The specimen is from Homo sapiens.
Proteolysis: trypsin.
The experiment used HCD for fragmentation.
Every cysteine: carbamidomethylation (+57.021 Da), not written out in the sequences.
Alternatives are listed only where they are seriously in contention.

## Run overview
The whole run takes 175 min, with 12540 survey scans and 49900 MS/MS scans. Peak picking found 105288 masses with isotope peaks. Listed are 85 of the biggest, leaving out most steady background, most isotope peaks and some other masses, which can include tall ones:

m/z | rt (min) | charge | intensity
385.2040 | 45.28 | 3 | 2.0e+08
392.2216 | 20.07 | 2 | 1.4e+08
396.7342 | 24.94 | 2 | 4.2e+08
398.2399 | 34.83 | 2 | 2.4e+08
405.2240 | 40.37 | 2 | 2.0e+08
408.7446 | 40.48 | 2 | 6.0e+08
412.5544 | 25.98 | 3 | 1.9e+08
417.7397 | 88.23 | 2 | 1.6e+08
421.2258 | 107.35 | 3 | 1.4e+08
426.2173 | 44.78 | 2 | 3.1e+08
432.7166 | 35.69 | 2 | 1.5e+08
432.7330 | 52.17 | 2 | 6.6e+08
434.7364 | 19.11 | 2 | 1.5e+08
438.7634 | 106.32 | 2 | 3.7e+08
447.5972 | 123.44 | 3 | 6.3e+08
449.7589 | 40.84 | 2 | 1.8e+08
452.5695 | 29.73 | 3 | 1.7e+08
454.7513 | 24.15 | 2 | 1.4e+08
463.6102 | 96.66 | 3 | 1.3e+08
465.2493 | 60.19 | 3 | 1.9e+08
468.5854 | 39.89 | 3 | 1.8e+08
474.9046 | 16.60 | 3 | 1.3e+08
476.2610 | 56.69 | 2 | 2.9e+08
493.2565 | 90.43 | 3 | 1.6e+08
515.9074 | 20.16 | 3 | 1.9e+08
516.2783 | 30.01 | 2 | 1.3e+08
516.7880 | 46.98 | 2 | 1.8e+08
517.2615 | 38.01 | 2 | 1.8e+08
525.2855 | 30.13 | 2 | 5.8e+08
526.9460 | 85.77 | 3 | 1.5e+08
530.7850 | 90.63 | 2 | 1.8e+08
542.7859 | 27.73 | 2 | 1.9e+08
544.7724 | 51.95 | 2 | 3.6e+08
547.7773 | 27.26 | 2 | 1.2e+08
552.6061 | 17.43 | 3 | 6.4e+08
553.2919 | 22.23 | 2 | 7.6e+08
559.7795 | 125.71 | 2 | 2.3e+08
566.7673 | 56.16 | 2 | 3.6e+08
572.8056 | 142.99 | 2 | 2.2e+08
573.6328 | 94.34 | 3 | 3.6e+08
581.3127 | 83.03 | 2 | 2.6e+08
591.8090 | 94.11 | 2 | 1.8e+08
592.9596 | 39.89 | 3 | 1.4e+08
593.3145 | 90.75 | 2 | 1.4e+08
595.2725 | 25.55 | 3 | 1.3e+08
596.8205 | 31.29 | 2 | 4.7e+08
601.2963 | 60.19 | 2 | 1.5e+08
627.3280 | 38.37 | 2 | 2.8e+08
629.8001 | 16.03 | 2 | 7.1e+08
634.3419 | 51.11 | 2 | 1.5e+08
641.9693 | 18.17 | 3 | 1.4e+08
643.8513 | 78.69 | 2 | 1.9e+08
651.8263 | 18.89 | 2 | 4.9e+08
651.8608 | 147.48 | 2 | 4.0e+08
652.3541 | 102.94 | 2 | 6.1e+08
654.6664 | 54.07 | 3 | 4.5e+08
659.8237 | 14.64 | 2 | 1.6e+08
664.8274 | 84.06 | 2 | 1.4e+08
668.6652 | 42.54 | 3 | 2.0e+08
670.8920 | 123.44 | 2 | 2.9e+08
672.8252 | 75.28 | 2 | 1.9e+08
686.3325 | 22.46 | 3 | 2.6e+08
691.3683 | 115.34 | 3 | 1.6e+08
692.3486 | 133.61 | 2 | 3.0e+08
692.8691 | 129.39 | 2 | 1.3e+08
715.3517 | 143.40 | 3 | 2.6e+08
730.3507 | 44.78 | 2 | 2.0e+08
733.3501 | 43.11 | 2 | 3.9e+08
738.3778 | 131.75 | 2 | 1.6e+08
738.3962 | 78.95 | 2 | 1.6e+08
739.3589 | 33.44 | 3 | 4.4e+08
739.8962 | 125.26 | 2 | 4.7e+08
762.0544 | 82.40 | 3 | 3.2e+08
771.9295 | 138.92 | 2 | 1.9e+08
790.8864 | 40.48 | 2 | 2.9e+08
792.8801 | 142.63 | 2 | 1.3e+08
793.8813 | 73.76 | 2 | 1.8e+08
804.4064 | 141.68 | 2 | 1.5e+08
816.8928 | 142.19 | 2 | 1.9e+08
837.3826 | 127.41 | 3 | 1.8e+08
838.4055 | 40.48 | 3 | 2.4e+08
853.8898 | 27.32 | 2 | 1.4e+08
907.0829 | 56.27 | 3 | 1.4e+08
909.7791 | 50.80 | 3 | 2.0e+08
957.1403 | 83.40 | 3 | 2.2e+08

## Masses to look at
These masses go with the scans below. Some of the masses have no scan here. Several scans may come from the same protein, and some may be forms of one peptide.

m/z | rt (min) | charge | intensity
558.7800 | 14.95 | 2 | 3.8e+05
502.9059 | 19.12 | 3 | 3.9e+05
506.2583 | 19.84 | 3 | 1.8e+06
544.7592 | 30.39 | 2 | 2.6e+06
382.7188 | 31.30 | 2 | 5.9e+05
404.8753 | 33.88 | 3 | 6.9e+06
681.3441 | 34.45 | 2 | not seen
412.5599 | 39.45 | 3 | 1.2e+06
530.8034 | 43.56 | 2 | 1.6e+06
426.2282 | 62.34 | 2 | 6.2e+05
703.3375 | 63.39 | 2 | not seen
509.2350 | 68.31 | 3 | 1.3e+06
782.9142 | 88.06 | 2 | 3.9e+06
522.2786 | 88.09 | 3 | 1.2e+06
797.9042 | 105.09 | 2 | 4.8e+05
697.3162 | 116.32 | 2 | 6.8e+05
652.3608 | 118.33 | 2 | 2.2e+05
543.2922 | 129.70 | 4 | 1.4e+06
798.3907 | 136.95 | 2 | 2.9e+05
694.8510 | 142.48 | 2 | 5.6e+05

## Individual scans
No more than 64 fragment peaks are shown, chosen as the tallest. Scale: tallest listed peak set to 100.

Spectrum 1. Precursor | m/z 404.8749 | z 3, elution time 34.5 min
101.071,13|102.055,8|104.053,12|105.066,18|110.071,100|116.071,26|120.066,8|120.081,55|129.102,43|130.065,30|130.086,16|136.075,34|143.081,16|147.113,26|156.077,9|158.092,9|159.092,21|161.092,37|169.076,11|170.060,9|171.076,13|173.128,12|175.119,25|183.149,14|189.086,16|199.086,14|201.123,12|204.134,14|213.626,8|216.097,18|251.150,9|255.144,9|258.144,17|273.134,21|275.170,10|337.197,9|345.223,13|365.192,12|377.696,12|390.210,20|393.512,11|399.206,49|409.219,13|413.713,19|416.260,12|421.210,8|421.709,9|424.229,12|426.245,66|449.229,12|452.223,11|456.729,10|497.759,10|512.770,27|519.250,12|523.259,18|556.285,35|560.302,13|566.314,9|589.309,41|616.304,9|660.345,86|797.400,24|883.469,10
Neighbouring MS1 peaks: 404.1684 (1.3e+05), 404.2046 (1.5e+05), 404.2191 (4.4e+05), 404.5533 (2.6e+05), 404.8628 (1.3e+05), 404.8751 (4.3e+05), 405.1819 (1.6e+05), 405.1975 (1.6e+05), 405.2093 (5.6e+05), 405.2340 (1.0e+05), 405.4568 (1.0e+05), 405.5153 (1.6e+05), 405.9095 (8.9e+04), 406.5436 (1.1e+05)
Annotation: y1 +R at 175.119 | y4 +PGP at 426.245 | y4^2 at 213.626 | y5 +Y at 589.309 | y6 +A at 660.345 | y7 +H at 797.400 | y7^2 at 399.206 | y10^2 +GGL at 512.770 | y11^2 +S at 556.285 | b2 +TS at 189.086 | y1-17 at 158.092 | y2-17 at 255.144 | y4-17 at 409.219 | b2-18 at 171.076 | a2 at 161.092 | int(LH) at 251.150 | int(GGLH) at 365.192 | H immonium at 110.071 | Y immonium at 136.075
Shortlist:
1. TSGGLHAYPGPR (99%)

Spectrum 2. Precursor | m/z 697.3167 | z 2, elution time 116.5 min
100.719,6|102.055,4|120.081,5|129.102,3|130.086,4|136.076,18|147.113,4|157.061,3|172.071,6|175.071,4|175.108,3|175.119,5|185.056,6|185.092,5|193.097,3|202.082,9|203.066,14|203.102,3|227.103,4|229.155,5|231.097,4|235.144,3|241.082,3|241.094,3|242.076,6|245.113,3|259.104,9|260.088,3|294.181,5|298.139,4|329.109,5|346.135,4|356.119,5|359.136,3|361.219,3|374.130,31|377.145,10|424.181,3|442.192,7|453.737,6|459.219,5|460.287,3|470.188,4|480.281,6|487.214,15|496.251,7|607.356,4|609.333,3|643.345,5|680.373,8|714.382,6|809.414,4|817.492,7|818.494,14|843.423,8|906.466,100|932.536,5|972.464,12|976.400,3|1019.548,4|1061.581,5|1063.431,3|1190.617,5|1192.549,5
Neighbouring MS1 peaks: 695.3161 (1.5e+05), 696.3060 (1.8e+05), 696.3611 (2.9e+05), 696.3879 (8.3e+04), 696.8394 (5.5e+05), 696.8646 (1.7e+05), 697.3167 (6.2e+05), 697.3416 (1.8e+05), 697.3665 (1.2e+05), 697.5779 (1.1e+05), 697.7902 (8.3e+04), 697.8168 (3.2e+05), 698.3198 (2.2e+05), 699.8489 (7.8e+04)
Annotation: y1 +K at 147.113 | y2 +F at 294.181 | y4 +SV at 480.281 | y5 +Y at 643.345 | y6 +A at 714.382 | y7 +E at 843.423 | y8 +E at 972.464 | y10 +GY at 1192.549 | b2 +SN at 202.082 | b3 +G at 259.104 | y1-18 at 129.102 | y1-17 at 130.086 | b2-17 at 185.056 | b3-18 at 241.094 | b3-17 at 242.076 | E immonium at 102.055 | F immonium at 120.081 | Y immonium at 136.076
Shortlist:
1. SNGYEEAYSVFK (99%)
Apparently also in the isolation window: DSGNIPEAIASYR/2 at m/z 696.84, with y1 at 175.119 | b2 at 203.066 | b3 at 260.088 | b4 at 374.130 | b5 at 487.214 | y4 at 496.251 | y5 at 609.333 | y6 at 680.373 | y7 at 809.414 | y8 at 906.466 | y9 at 1019.548 | y11 at 1190.617

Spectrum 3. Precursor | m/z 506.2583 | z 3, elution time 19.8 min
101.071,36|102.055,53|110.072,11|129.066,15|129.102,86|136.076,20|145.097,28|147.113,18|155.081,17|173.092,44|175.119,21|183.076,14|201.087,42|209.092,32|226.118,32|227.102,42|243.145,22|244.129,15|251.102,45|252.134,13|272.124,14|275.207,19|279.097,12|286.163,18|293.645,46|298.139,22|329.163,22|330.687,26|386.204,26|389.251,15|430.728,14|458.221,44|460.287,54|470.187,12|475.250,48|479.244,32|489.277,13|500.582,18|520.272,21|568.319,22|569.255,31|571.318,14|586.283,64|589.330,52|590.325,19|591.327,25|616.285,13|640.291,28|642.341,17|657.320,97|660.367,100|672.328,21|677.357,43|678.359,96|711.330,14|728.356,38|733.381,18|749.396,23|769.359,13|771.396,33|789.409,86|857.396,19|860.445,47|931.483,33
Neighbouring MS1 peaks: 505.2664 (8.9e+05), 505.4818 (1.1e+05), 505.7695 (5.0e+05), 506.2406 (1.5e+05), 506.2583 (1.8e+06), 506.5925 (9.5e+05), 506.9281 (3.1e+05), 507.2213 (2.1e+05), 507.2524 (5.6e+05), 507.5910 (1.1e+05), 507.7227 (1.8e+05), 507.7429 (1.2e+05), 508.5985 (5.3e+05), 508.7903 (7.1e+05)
Annotation: y1 +K at 147.113 | y2 +K at 275.207 | y3 +N at 389.251 | y4 +A at 460.287 | y5 +E at 589.330 | y6 +A at 660.367 | y6^2 at 330.687 | y7 +E at 789.409 | y8 +A at 860.445 | y8^2 at 430.728 | y9 +A at 931.483 | b2 +KD at 244.129 | b4 +DV at 458.221 | b5 +Q at 586.283 | b5^2 at 293.645 | b6 +A at 657.320 | b6^2 at 329.163 | b7 +A at 728.356 | b8 +E at 857.396 | y1-18 at 129.102 | y5-18 at 571.318 | y5-18^2 at 286.163 | y7-18 at 771.396 | y7-18^2 at 386.204 | b2-18 at 226.118 | b2-17 at 227.102 | b5-17 at 569.255 | b6-17 at 640.291 | b7-17 at 711.330 | precursor-17^3 at 500.582 | int(AE-28) at 173.092 | int(AE-18) at 183.076 | int(AE) at 201.087 | int(NK) at 243.145 | int(AAE) at 272.124 | Q immonium at 101.071 | E immonium at 102.055
Shortlist:
1. KDDVQAAEAEANKK (99%)

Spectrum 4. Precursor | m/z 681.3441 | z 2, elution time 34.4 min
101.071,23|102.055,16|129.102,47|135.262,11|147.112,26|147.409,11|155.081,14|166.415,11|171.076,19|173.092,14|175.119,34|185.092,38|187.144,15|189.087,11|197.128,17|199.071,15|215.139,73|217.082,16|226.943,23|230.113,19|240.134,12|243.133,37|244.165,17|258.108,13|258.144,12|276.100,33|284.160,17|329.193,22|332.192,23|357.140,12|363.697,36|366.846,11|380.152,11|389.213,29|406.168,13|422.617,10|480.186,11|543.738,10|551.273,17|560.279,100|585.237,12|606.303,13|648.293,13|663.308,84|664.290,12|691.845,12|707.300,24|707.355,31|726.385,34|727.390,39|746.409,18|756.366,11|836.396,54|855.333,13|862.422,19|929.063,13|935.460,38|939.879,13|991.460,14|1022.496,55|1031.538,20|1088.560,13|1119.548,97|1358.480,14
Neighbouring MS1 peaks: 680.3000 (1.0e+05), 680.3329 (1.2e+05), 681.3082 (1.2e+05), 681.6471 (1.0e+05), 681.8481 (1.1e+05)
Annotation: y1 +K at 147.112 | y5 at 606.303 | y6 +T at 707.355 | y7 +E at 836.396 | y8 +V at 935.460 | y9 +S at 1022.496 | y10 +P at 1119.548 | y10^2 at 560.279 | b2 +IE at 243.133 | y1-18 at 129.102 | y2-18 at 258.144 | y10-18^2 at 551.273 | a2 at 215.139 | int(PSV) at 284.160 | Q immonium at 101.071 | E immonium at 102.055
Shortlist:
1. IEPSVETTTQEK (99%)

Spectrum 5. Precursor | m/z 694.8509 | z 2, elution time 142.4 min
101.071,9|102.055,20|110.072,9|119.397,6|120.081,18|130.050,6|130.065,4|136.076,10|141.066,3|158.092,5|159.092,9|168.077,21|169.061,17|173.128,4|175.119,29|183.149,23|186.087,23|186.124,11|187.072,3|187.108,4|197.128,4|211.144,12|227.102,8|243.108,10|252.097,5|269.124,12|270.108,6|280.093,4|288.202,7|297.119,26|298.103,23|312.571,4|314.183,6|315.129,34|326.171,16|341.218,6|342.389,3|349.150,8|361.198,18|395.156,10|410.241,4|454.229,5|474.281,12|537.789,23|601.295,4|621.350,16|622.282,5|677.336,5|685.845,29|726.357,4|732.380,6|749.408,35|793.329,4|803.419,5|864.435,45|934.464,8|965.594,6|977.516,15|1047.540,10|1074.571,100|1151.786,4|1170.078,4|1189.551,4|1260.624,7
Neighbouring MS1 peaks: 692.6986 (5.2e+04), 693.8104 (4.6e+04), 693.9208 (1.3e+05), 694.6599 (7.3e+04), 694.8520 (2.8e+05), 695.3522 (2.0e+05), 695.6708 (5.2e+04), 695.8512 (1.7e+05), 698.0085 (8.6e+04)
Annotation: y1 +R at 175.119 | y2 +W at 361.198 | y3 +L at 474.281 | y4 +F at 621.350 | y5 +Q at 749.408 | y6 +D at 864.435 | y7 +L at 977.516 | y8 +P at 1074.571 | y8^2 at 537.789 | y10 +GE at 1260.624 | b2 +QG at 186.087 | b3 +E at 315.129 | y5-17 at 732.380 | b2-18 at 168.077 | b2-17 at 169.061 | b3-18 at 297.119 | b3-17 at 298.103 | b4-17 at 395.156 | b6-18 at 622.282 | a1 at 101.071 | a2 at 158.092 | precursor-18^2 at 685.845 | int(PL-28) at 183.149 | int(GE) at 187.072 | int(PL) at 211.144 | int(EP) at 227.102 | int(PLD) at 326.171 | int(PLDQ) at 454.229 | int(PLDQF) at 601.295 | E immonium at 102.055 | F immonium at 120.081 | W immonium at 159.092
Shortlist:
1. QGEPLDQFLWR (99%)

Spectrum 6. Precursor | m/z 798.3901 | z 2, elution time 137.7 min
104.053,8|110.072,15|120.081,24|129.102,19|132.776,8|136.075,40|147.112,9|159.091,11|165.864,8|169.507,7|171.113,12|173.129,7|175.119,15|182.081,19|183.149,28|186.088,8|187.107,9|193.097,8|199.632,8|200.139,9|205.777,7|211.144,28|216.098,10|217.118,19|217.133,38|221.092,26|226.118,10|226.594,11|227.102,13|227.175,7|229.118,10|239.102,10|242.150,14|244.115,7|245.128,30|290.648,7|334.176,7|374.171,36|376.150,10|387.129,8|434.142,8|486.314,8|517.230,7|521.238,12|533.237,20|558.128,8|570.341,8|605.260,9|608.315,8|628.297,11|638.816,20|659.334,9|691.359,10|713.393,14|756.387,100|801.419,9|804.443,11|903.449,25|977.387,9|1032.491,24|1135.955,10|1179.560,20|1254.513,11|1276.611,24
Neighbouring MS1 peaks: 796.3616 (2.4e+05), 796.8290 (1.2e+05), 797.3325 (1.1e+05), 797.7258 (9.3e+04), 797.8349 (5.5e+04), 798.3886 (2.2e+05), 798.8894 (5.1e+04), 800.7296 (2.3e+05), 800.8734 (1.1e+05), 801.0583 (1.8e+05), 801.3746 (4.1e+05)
Annotation: y1 +K at 147.112 | y6 at 659.334 | y7 +P at 756.387 | y8 +F at 903.449 | y9 +E at 1032.491 | y10 +F at 1179.560 | y11 +P at 1276.611 | y11^2 at 638.816 | b2 +YG at 221.092 | y1-18 at 129.102 | y2-17 at 217.118 | a2 at 193.097 | int(PFE) at 374.171 | int(PFEF) at 521.238 | F immonium at 120.081 | Y immonium at 136.075
Shortlist:
1. YGVPFEFPPEAQSK (99%)

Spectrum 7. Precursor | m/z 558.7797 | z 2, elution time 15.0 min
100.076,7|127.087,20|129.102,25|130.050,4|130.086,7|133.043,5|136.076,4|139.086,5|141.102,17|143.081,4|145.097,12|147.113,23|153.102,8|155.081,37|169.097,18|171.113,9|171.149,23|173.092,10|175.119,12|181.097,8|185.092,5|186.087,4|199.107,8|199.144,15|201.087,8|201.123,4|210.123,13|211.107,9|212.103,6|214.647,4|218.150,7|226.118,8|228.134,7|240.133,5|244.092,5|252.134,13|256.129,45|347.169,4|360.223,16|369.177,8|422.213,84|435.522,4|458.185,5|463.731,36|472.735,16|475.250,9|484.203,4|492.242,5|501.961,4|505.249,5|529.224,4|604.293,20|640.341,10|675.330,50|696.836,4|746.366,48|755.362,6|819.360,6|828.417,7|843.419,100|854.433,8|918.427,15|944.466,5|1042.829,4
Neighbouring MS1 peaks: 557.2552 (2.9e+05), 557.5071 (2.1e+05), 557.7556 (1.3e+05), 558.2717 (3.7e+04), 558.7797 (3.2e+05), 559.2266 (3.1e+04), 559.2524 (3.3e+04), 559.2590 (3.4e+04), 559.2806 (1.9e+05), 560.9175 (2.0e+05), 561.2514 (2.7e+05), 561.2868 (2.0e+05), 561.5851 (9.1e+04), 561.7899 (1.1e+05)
Annotation: y1 +K at 147.113 | y2 +A at 218.150 | y4 +AA at 360.223 | y5 +D at 475.250 | y6 +E at 604.293 | y7 +A at 675.330 | y8 +A at 746.366 | y9 +P at 843.419 | y9^2 at 422.213 | y10 +T at 944.466 | y10^2 at 472.735 | b2 +AT at 173.092 | y1-18 at 129.102 | y1-17 at 130.086 | y2-17 at 201.123 | y10-18^2 at 463.731 | b2-18 at 155.081 | b3-18 at 256.129 | a2 at 145.097 | int(PA-28) at 141.102 | int(AA) at 143.081 | int(PA) at 169.097 | int(TP-28) at 171.113 | int(TP-18) at 181.097 | int(TP) at 199.107 | int(AE) at 201.087 | int(PAA) at 240.133 | int(PAAE) at 369.177 | int(PAAED) at 484.203
Shortlist:
1. ATTPAAEDAAAK (99%)

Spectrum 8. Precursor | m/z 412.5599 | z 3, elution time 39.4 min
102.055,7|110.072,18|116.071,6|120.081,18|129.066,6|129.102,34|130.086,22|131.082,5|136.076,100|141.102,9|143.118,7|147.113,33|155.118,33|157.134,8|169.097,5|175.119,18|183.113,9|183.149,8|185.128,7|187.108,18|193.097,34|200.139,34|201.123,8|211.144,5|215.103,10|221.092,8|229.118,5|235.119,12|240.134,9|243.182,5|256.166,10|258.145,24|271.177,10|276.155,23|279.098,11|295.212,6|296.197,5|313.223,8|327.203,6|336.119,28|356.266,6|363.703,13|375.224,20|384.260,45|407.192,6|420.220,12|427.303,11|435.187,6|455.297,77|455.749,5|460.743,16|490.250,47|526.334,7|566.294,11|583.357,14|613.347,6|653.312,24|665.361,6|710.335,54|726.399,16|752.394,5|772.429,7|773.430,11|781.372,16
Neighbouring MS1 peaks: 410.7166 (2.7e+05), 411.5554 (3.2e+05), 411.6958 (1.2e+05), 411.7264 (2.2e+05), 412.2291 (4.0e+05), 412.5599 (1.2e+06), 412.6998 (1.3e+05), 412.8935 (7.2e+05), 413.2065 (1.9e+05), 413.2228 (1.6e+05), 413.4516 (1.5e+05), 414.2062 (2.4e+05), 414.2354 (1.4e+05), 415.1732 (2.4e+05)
Annotation: y1 +K at 147.113 | y2 +E at 276.155 | y3 +V at 375.224 | y4 +D at 490.250 | y5 +Y at 653.312 | y6 +G at 710.335 | y7 +A at 781.372 | b2 +KA at 200.139 | b3 +L at 313.223 | b4 +A at 384.260 | b5 +A at 455.297 | b6 +A at 526.334 | b7 +G at 583.357 | y1-18 at 129.102 | y1-17 at 130.086 | y2-18 at 258.145 | b2-17 at 183.113 | b3-18 at 295.212 | b3-17 at 296.197 | a4 at 356.266 | a5 at 427.303 | int(AG) at 129.066 | int(AL-28) at 157.134 | int(AL) at 185.128 | int(DV-28) at 187.108 | int(GY-28) at 193.097 | int(VE-28) at 201.123 | int(DV) at 215.103 | int(GY) at 221.092 | int(VE) at 229.118 | int(ALA) at 256.166 | int(YD) at 279.098 | int(ALAA) at 327.203 | int(GYD) at 336.119 | int(GYDV) at 435.187 | E immonium at 102.055 | Y immonium at 136.076
Shortlist:
1. KALAAAGYDVEK (99%)

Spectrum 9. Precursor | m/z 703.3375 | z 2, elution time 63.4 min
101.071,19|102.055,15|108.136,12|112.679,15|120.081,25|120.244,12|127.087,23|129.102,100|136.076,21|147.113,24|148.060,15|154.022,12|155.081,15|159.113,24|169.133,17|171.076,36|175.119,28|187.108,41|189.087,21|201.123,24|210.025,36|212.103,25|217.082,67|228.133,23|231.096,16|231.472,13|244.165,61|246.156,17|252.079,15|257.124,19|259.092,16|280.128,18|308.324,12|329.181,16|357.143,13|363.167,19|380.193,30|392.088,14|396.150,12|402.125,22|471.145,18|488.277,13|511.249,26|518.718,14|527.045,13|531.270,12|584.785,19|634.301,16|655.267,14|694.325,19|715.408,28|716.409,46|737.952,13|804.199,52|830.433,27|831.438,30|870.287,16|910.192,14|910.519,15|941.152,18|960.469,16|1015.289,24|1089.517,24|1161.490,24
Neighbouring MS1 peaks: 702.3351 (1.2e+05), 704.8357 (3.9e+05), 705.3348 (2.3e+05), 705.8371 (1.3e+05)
Annotation: no ion series assigned
Shortlist: not identified

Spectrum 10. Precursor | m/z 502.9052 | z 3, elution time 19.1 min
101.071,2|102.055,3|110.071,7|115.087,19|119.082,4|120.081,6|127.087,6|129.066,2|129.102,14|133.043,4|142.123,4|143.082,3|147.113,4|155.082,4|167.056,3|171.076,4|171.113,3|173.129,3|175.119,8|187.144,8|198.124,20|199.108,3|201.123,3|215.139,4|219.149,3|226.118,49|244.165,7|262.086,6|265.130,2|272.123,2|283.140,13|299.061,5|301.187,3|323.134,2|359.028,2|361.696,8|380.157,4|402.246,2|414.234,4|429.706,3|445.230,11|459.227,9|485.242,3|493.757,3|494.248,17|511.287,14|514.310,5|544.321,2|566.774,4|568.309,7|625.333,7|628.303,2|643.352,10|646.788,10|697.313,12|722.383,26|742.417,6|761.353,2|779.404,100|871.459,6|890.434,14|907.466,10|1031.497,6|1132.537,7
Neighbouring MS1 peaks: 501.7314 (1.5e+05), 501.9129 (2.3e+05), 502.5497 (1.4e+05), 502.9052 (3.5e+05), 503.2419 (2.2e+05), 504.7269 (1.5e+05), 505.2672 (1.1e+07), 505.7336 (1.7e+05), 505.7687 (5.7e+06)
Annotation: y1 +K at 147.113 | y2 +P at 244.165 | y4 +NR at 514.310 | y5 +E at 643.352 | y6 +V at 742.417 | y7 +E at 871.459 | y8 +C at 1031.497 | y9 +T at 1132.537 | y9^2 at 566.774 | y10^2 +C at 646.788 | y11^2 +T at 697.313 | b2 +IT at 215.139 | y1-18 at 129.102 | a2 at 187.144 | E immonium at 102.055 | C(cam) immonium at 133.043
Shortlist:
1. ITCTCEVENRPK (99%)

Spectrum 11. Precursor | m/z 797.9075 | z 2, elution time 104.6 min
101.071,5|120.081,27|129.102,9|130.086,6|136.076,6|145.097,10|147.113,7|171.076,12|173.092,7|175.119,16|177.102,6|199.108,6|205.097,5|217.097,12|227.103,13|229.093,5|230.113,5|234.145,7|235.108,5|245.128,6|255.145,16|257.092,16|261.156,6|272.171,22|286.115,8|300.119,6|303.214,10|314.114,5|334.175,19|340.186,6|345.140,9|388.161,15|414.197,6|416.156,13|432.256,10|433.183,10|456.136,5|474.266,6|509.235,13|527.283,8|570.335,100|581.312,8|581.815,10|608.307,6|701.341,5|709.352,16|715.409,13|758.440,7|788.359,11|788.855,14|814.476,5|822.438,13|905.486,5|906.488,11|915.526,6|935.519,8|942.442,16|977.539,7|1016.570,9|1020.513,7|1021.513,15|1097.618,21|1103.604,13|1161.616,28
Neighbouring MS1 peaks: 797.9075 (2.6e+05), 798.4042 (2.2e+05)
Annotation: y1 +K at 147.113 | y2 +N at 261.156 | y4 +NV at 474.266 | y6 +IQ at 715.409 | y7 +V at 814.476 | y8 +T at 915.526 | y9 +T at 1016.570 | y10 +S at 1103.604 | b2 +TA at 173.092 | b3 +G at 230.113 | b4 +D at 345.140 | y1-18 at 129.102 | y1-17 at 130.086 | a2 at 145.097 | Q immonium at 101.071 | F immonium at 120.081
Shortlist:
1. TAGDFSTTVIQNVNK (99%)

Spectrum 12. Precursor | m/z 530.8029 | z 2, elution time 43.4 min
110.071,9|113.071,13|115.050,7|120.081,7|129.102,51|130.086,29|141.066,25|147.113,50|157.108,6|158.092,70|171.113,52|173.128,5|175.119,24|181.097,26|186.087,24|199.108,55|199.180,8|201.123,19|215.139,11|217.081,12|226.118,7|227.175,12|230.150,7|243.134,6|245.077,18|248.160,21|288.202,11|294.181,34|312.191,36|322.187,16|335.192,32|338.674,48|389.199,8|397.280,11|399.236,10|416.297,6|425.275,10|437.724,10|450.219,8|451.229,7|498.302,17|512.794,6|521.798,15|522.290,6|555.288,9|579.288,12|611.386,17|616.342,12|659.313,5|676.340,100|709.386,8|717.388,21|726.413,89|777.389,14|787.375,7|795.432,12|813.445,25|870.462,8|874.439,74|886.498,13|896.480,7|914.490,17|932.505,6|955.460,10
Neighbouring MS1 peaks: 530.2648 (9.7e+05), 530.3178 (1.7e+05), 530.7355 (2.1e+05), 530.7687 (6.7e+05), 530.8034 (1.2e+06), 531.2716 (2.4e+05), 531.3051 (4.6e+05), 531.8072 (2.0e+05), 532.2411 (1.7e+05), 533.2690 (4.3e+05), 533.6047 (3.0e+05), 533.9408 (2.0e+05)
Annotation: y1 +K at 147.113 | y2 +T at 248.160 | y3 +S at 335.192 | y4 +D at 450.219 | b3 +RLE at 399.236 | b4 +V at 498.302 | b5 +L at 611.386 | b6 +D at 726.413 | b7 +S at 813.445 | b8 +T at 914.490 | y1-18 at 129.102 | y1-17 at 130.086 | y2-18 at 230.150 | b6-17 at 709.386 | b7-18 at 795.432 | b8-18 at 896.480 | a8 at 886.498 | precursor-18^2 at 521.798 | precursor-17^2 at 522.290
Shortlist:
1. RLEVLDSTK (99%)
Apparently also in the isolation window: NAPTPQEFR/2 at m/z 530.26, with y1 at 175.119 | b2 at 186.087 | y2 at 322.187 | y3 at 451.229 | y4 at 579.288 | y5 at 676.340 | y6 at 777.389 | y7 at 874.439

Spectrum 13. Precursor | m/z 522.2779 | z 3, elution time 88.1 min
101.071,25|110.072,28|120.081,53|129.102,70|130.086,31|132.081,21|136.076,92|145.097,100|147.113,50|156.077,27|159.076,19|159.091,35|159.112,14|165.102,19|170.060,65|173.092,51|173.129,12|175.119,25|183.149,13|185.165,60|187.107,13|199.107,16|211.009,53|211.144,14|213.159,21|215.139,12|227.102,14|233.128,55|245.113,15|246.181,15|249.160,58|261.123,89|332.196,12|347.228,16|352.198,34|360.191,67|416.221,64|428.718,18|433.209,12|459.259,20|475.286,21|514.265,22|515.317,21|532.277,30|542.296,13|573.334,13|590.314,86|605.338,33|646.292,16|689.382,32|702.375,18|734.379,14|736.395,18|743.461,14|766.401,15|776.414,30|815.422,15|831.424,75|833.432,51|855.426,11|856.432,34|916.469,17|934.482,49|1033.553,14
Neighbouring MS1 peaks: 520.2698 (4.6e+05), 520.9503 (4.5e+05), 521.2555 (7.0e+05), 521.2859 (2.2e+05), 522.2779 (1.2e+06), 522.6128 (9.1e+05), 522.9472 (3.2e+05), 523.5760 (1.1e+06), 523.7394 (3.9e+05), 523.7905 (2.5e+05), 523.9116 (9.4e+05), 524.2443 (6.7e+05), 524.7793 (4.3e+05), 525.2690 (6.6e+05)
Annotation: y1 +K at 147.113 | y2 +V at 246.181 | y3 +T at 347.228 | y4 +Q at 475.286 | y5 +D at 590.314 | y6 +V at 689.382 | y7 +S at 776.414 | y8 +G at 833.432 | y9 +T at 934.482 | y10 +V at 1033.553 | b2 +TA at 173.092 | b4 +PY at 433.209 | b5 +V at 532.277 | y1-18 at 129.102 | y1-17 at 130.086 | y8-18 at 815.422 | y9-18 at 916.469 | b5-18 at 514.265 | a2 at 145.097 | int(PYV) at 360.191 | int(PYVV) at 459.259 | Q immonium at 101.071 | Y immonium at 136.076
Shortlist:
1. TAPYVVTGSVDQTVK (99%)

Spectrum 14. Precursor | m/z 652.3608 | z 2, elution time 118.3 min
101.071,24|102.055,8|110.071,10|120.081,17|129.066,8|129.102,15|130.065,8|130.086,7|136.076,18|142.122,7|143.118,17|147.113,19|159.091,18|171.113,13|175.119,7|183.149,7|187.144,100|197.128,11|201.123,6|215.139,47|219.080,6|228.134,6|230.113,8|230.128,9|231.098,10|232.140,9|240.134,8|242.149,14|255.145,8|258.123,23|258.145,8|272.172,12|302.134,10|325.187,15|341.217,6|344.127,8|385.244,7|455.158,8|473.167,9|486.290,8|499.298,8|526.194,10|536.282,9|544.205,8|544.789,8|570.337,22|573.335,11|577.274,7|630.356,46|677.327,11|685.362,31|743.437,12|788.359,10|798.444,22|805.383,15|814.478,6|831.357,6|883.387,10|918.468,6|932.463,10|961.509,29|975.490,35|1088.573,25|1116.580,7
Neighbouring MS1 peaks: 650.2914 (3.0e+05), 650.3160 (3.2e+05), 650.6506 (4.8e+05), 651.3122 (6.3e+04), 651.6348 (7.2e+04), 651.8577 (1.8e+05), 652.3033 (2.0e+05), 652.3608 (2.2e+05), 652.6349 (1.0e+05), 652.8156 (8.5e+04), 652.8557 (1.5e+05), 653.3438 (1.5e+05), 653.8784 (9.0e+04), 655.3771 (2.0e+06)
Annotation: y1 +K at 147.113 | y5 at 677.327 | y6 +Q at 805.383 | y7 +I at 918.468 | y8 +G at 975.490 | y9 +L at 1088.573 | y9^2 at 544.789 | b2 +TI at 215.139 | b4 +LG at 385.244 | y1-18 at 129.102 | y1-17 at 130.086 | y2-17 at 258.145 | y6-17 at 788.359 | y9-17^2 at 536.282 | b2-18 at 197.128 | a2 at 187.144 | Q immonium at 101.071 | E immonium at 102.055
Shortlist:
1. TILGIQCELQK as its M+1 isotope (99%)

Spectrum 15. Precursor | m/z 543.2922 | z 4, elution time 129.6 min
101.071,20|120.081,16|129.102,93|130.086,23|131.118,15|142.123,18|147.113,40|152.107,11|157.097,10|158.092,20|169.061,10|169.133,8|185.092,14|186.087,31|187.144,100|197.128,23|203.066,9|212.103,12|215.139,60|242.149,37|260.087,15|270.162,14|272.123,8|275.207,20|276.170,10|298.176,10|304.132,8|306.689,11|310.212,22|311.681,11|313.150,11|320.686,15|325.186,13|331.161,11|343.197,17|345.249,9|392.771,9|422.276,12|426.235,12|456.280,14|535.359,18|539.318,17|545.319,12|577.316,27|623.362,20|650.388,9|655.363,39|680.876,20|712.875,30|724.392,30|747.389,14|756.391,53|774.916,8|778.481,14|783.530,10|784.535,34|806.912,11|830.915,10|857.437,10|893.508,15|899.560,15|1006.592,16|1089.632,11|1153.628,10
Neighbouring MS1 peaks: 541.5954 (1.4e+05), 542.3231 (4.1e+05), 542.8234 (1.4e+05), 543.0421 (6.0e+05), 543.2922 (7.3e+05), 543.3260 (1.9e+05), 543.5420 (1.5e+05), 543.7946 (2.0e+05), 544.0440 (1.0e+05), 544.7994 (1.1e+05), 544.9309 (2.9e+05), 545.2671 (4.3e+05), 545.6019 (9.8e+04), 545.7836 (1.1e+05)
Annotation: no ion series assigned
Shortlist: none found

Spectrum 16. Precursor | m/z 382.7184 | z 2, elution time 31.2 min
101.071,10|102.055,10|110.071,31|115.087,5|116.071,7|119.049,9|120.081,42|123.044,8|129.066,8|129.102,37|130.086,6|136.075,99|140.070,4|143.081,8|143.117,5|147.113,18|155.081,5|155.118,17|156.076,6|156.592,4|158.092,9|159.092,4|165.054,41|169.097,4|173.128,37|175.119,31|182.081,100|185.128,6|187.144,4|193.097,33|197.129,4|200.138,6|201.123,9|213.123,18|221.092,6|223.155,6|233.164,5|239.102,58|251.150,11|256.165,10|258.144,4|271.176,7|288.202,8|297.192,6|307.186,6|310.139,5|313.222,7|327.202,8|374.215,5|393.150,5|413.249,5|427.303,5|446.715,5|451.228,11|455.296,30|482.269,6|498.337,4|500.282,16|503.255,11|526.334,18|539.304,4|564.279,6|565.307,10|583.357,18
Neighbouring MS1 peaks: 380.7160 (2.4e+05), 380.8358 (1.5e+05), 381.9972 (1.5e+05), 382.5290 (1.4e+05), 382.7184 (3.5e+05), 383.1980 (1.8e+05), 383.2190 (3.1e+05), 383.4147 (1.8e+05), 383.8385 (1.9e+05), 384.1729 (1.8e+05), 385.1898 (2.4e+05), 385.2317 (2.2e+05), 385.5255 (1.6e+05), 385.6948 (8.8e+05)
Compared with scan 8, the neutral mass is about 471.24 Da lighter. Shared peaks include scan 8's b2, b3, b5, b6 and b7. Moved by the same mass: that scan's y5 to 182.081 (y1 here), y6 to 239.102 (y2 here), y7 to 310.139 (y3 here).
Annotation: y1 +Y at 182.081 | y2 +G at 239.102 | y3 +A at 310.139 | b2 +KA at 200.138 | b3 +L at 313.222 | b5 +AA at 455.296 | b6 +A at 526.334 | b7 +G at 583.357 | y2-18 at 221.092 | a5 at 427.303 | a6 at 498.337 | int(ALA) at 256.165 | int(ALAA) at 327.202 | Y immonium at 136.075
Shortlist:
1. KALAAAGY (95%)

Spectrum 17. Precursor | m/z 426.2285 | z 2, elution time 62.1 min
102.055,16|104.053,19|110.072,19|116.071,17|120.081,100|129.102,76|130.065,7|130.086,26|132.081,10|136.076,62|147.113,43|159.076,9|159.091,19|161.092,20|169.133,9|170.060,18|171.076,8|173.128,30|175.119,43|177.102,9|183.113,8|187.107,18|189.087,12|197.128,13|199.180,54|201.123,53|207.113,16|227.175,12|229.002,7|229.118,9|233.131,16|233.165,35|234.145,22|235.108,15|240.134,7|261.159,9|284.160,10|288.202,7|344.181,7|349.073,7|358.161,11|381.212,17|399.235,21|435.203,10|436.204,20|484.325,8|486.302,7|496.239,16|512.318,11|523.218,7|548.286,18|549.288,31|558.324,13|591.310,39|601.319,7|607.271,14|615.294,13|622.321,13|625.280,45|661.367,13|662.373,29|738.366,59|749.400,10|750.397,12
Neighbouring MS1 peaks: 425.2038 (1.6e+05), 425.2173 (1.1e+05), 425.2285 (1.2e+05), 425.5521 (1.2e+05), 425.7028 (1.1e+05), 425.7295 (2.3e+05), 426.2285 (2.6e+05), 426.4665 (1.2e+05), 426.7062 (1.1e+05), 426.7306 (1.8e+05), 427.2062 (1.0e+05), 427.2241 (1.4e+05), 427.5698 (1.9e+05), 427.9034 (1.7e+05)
Annotation: y1 +K at 147.113 | y2 +S at 234.145 | y3 +F at 381.212 | y4 +D at 496.239 | y5 +E at 625.280 | y6 +L at 738.366 | b2 +IL at 227.175 | y1-18 at 129.102 | y1-17 at 130.086 | y5-18 at 607.271 | a2 at 199.180 | int(LED) at 358.161 | E immonium at 102.055 | F immonium at 120.081
Shortlist:
1. ILEDFSK (99%)

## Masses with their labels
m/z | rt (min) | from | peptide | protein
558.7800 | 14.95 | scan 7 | ATTPAAEDAAAK | GAP43
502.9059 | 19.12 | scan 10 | ITCTCEVENRPK | CHN1
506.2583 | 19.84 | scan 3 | KDDVQAAEAEANKK | GAP43
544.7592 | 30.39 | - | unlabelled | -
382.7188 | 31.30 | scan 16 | KALAAAGY | H1-4 (or a close relative)
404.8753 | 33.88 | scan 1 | TSGGLHAYPGPR | ARC
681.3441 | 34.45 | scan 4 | IEPSVETTTQEK | RTN1
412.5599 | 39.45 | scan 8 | KALAAAGYDVEK | H1-4 (or a close relative)
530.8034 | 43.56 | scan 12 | RLEVLDSTK | UQCRFS1P1 (or a close relative)
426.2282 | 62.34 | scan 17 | ILEDFSK | SKIC2
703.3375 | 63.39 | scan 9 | unlabelled | -
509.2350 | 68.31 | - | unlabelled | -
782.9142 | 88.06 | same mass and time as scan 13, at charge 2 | TAPYVVTGSVDQTVK | PAFAH1B1
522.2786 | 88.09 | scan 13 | TAPYVVTGSVDQTVK | PAFAH1B1
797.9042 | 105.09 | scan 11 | TAGDFSTTVIQNVNK | ATP6V1D
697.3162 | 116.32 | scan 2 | SNGYEEAYSVFK | PAFAH1B1
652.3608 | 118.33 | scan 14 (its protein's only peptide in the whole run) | TILGIQCELQK as its M+1 isotope | TENM1 (rests on one peptide)
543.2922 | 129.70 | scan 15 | unlabelled | -
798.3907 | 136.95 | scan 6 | YGVPFEFPPEAQSK | PDHB
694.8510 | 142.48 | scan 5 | QGEPLDQFLWR | ARC

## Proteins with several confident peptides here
- Scans 1 and 5: 2 peptides of Activity-regulated cytoskeleton-associated protein (ARC, Q7LC44). These scans cover residues 7-18 and 294-304 of its 396 residues.
- Scans 2 and 13: 2 peptides of Platelet-activating factor acetylhydrolase IB subunit beta (PAFAH1B1, P43034). These scans cover residues 21-32 and 391-405 of its 410 residues.
- Scans 3 and 7: 2 peptides of Neuromodulin (GAP43, P17677). These scans cover residues 56-69 and 179-190 of its 238 residues.
- Scans 8 and 16: 2 peptides of Histone H1.4 (H1-4, P10412). These scans cover residues 64-75 of its 219 residues. Each could also come from a close relative.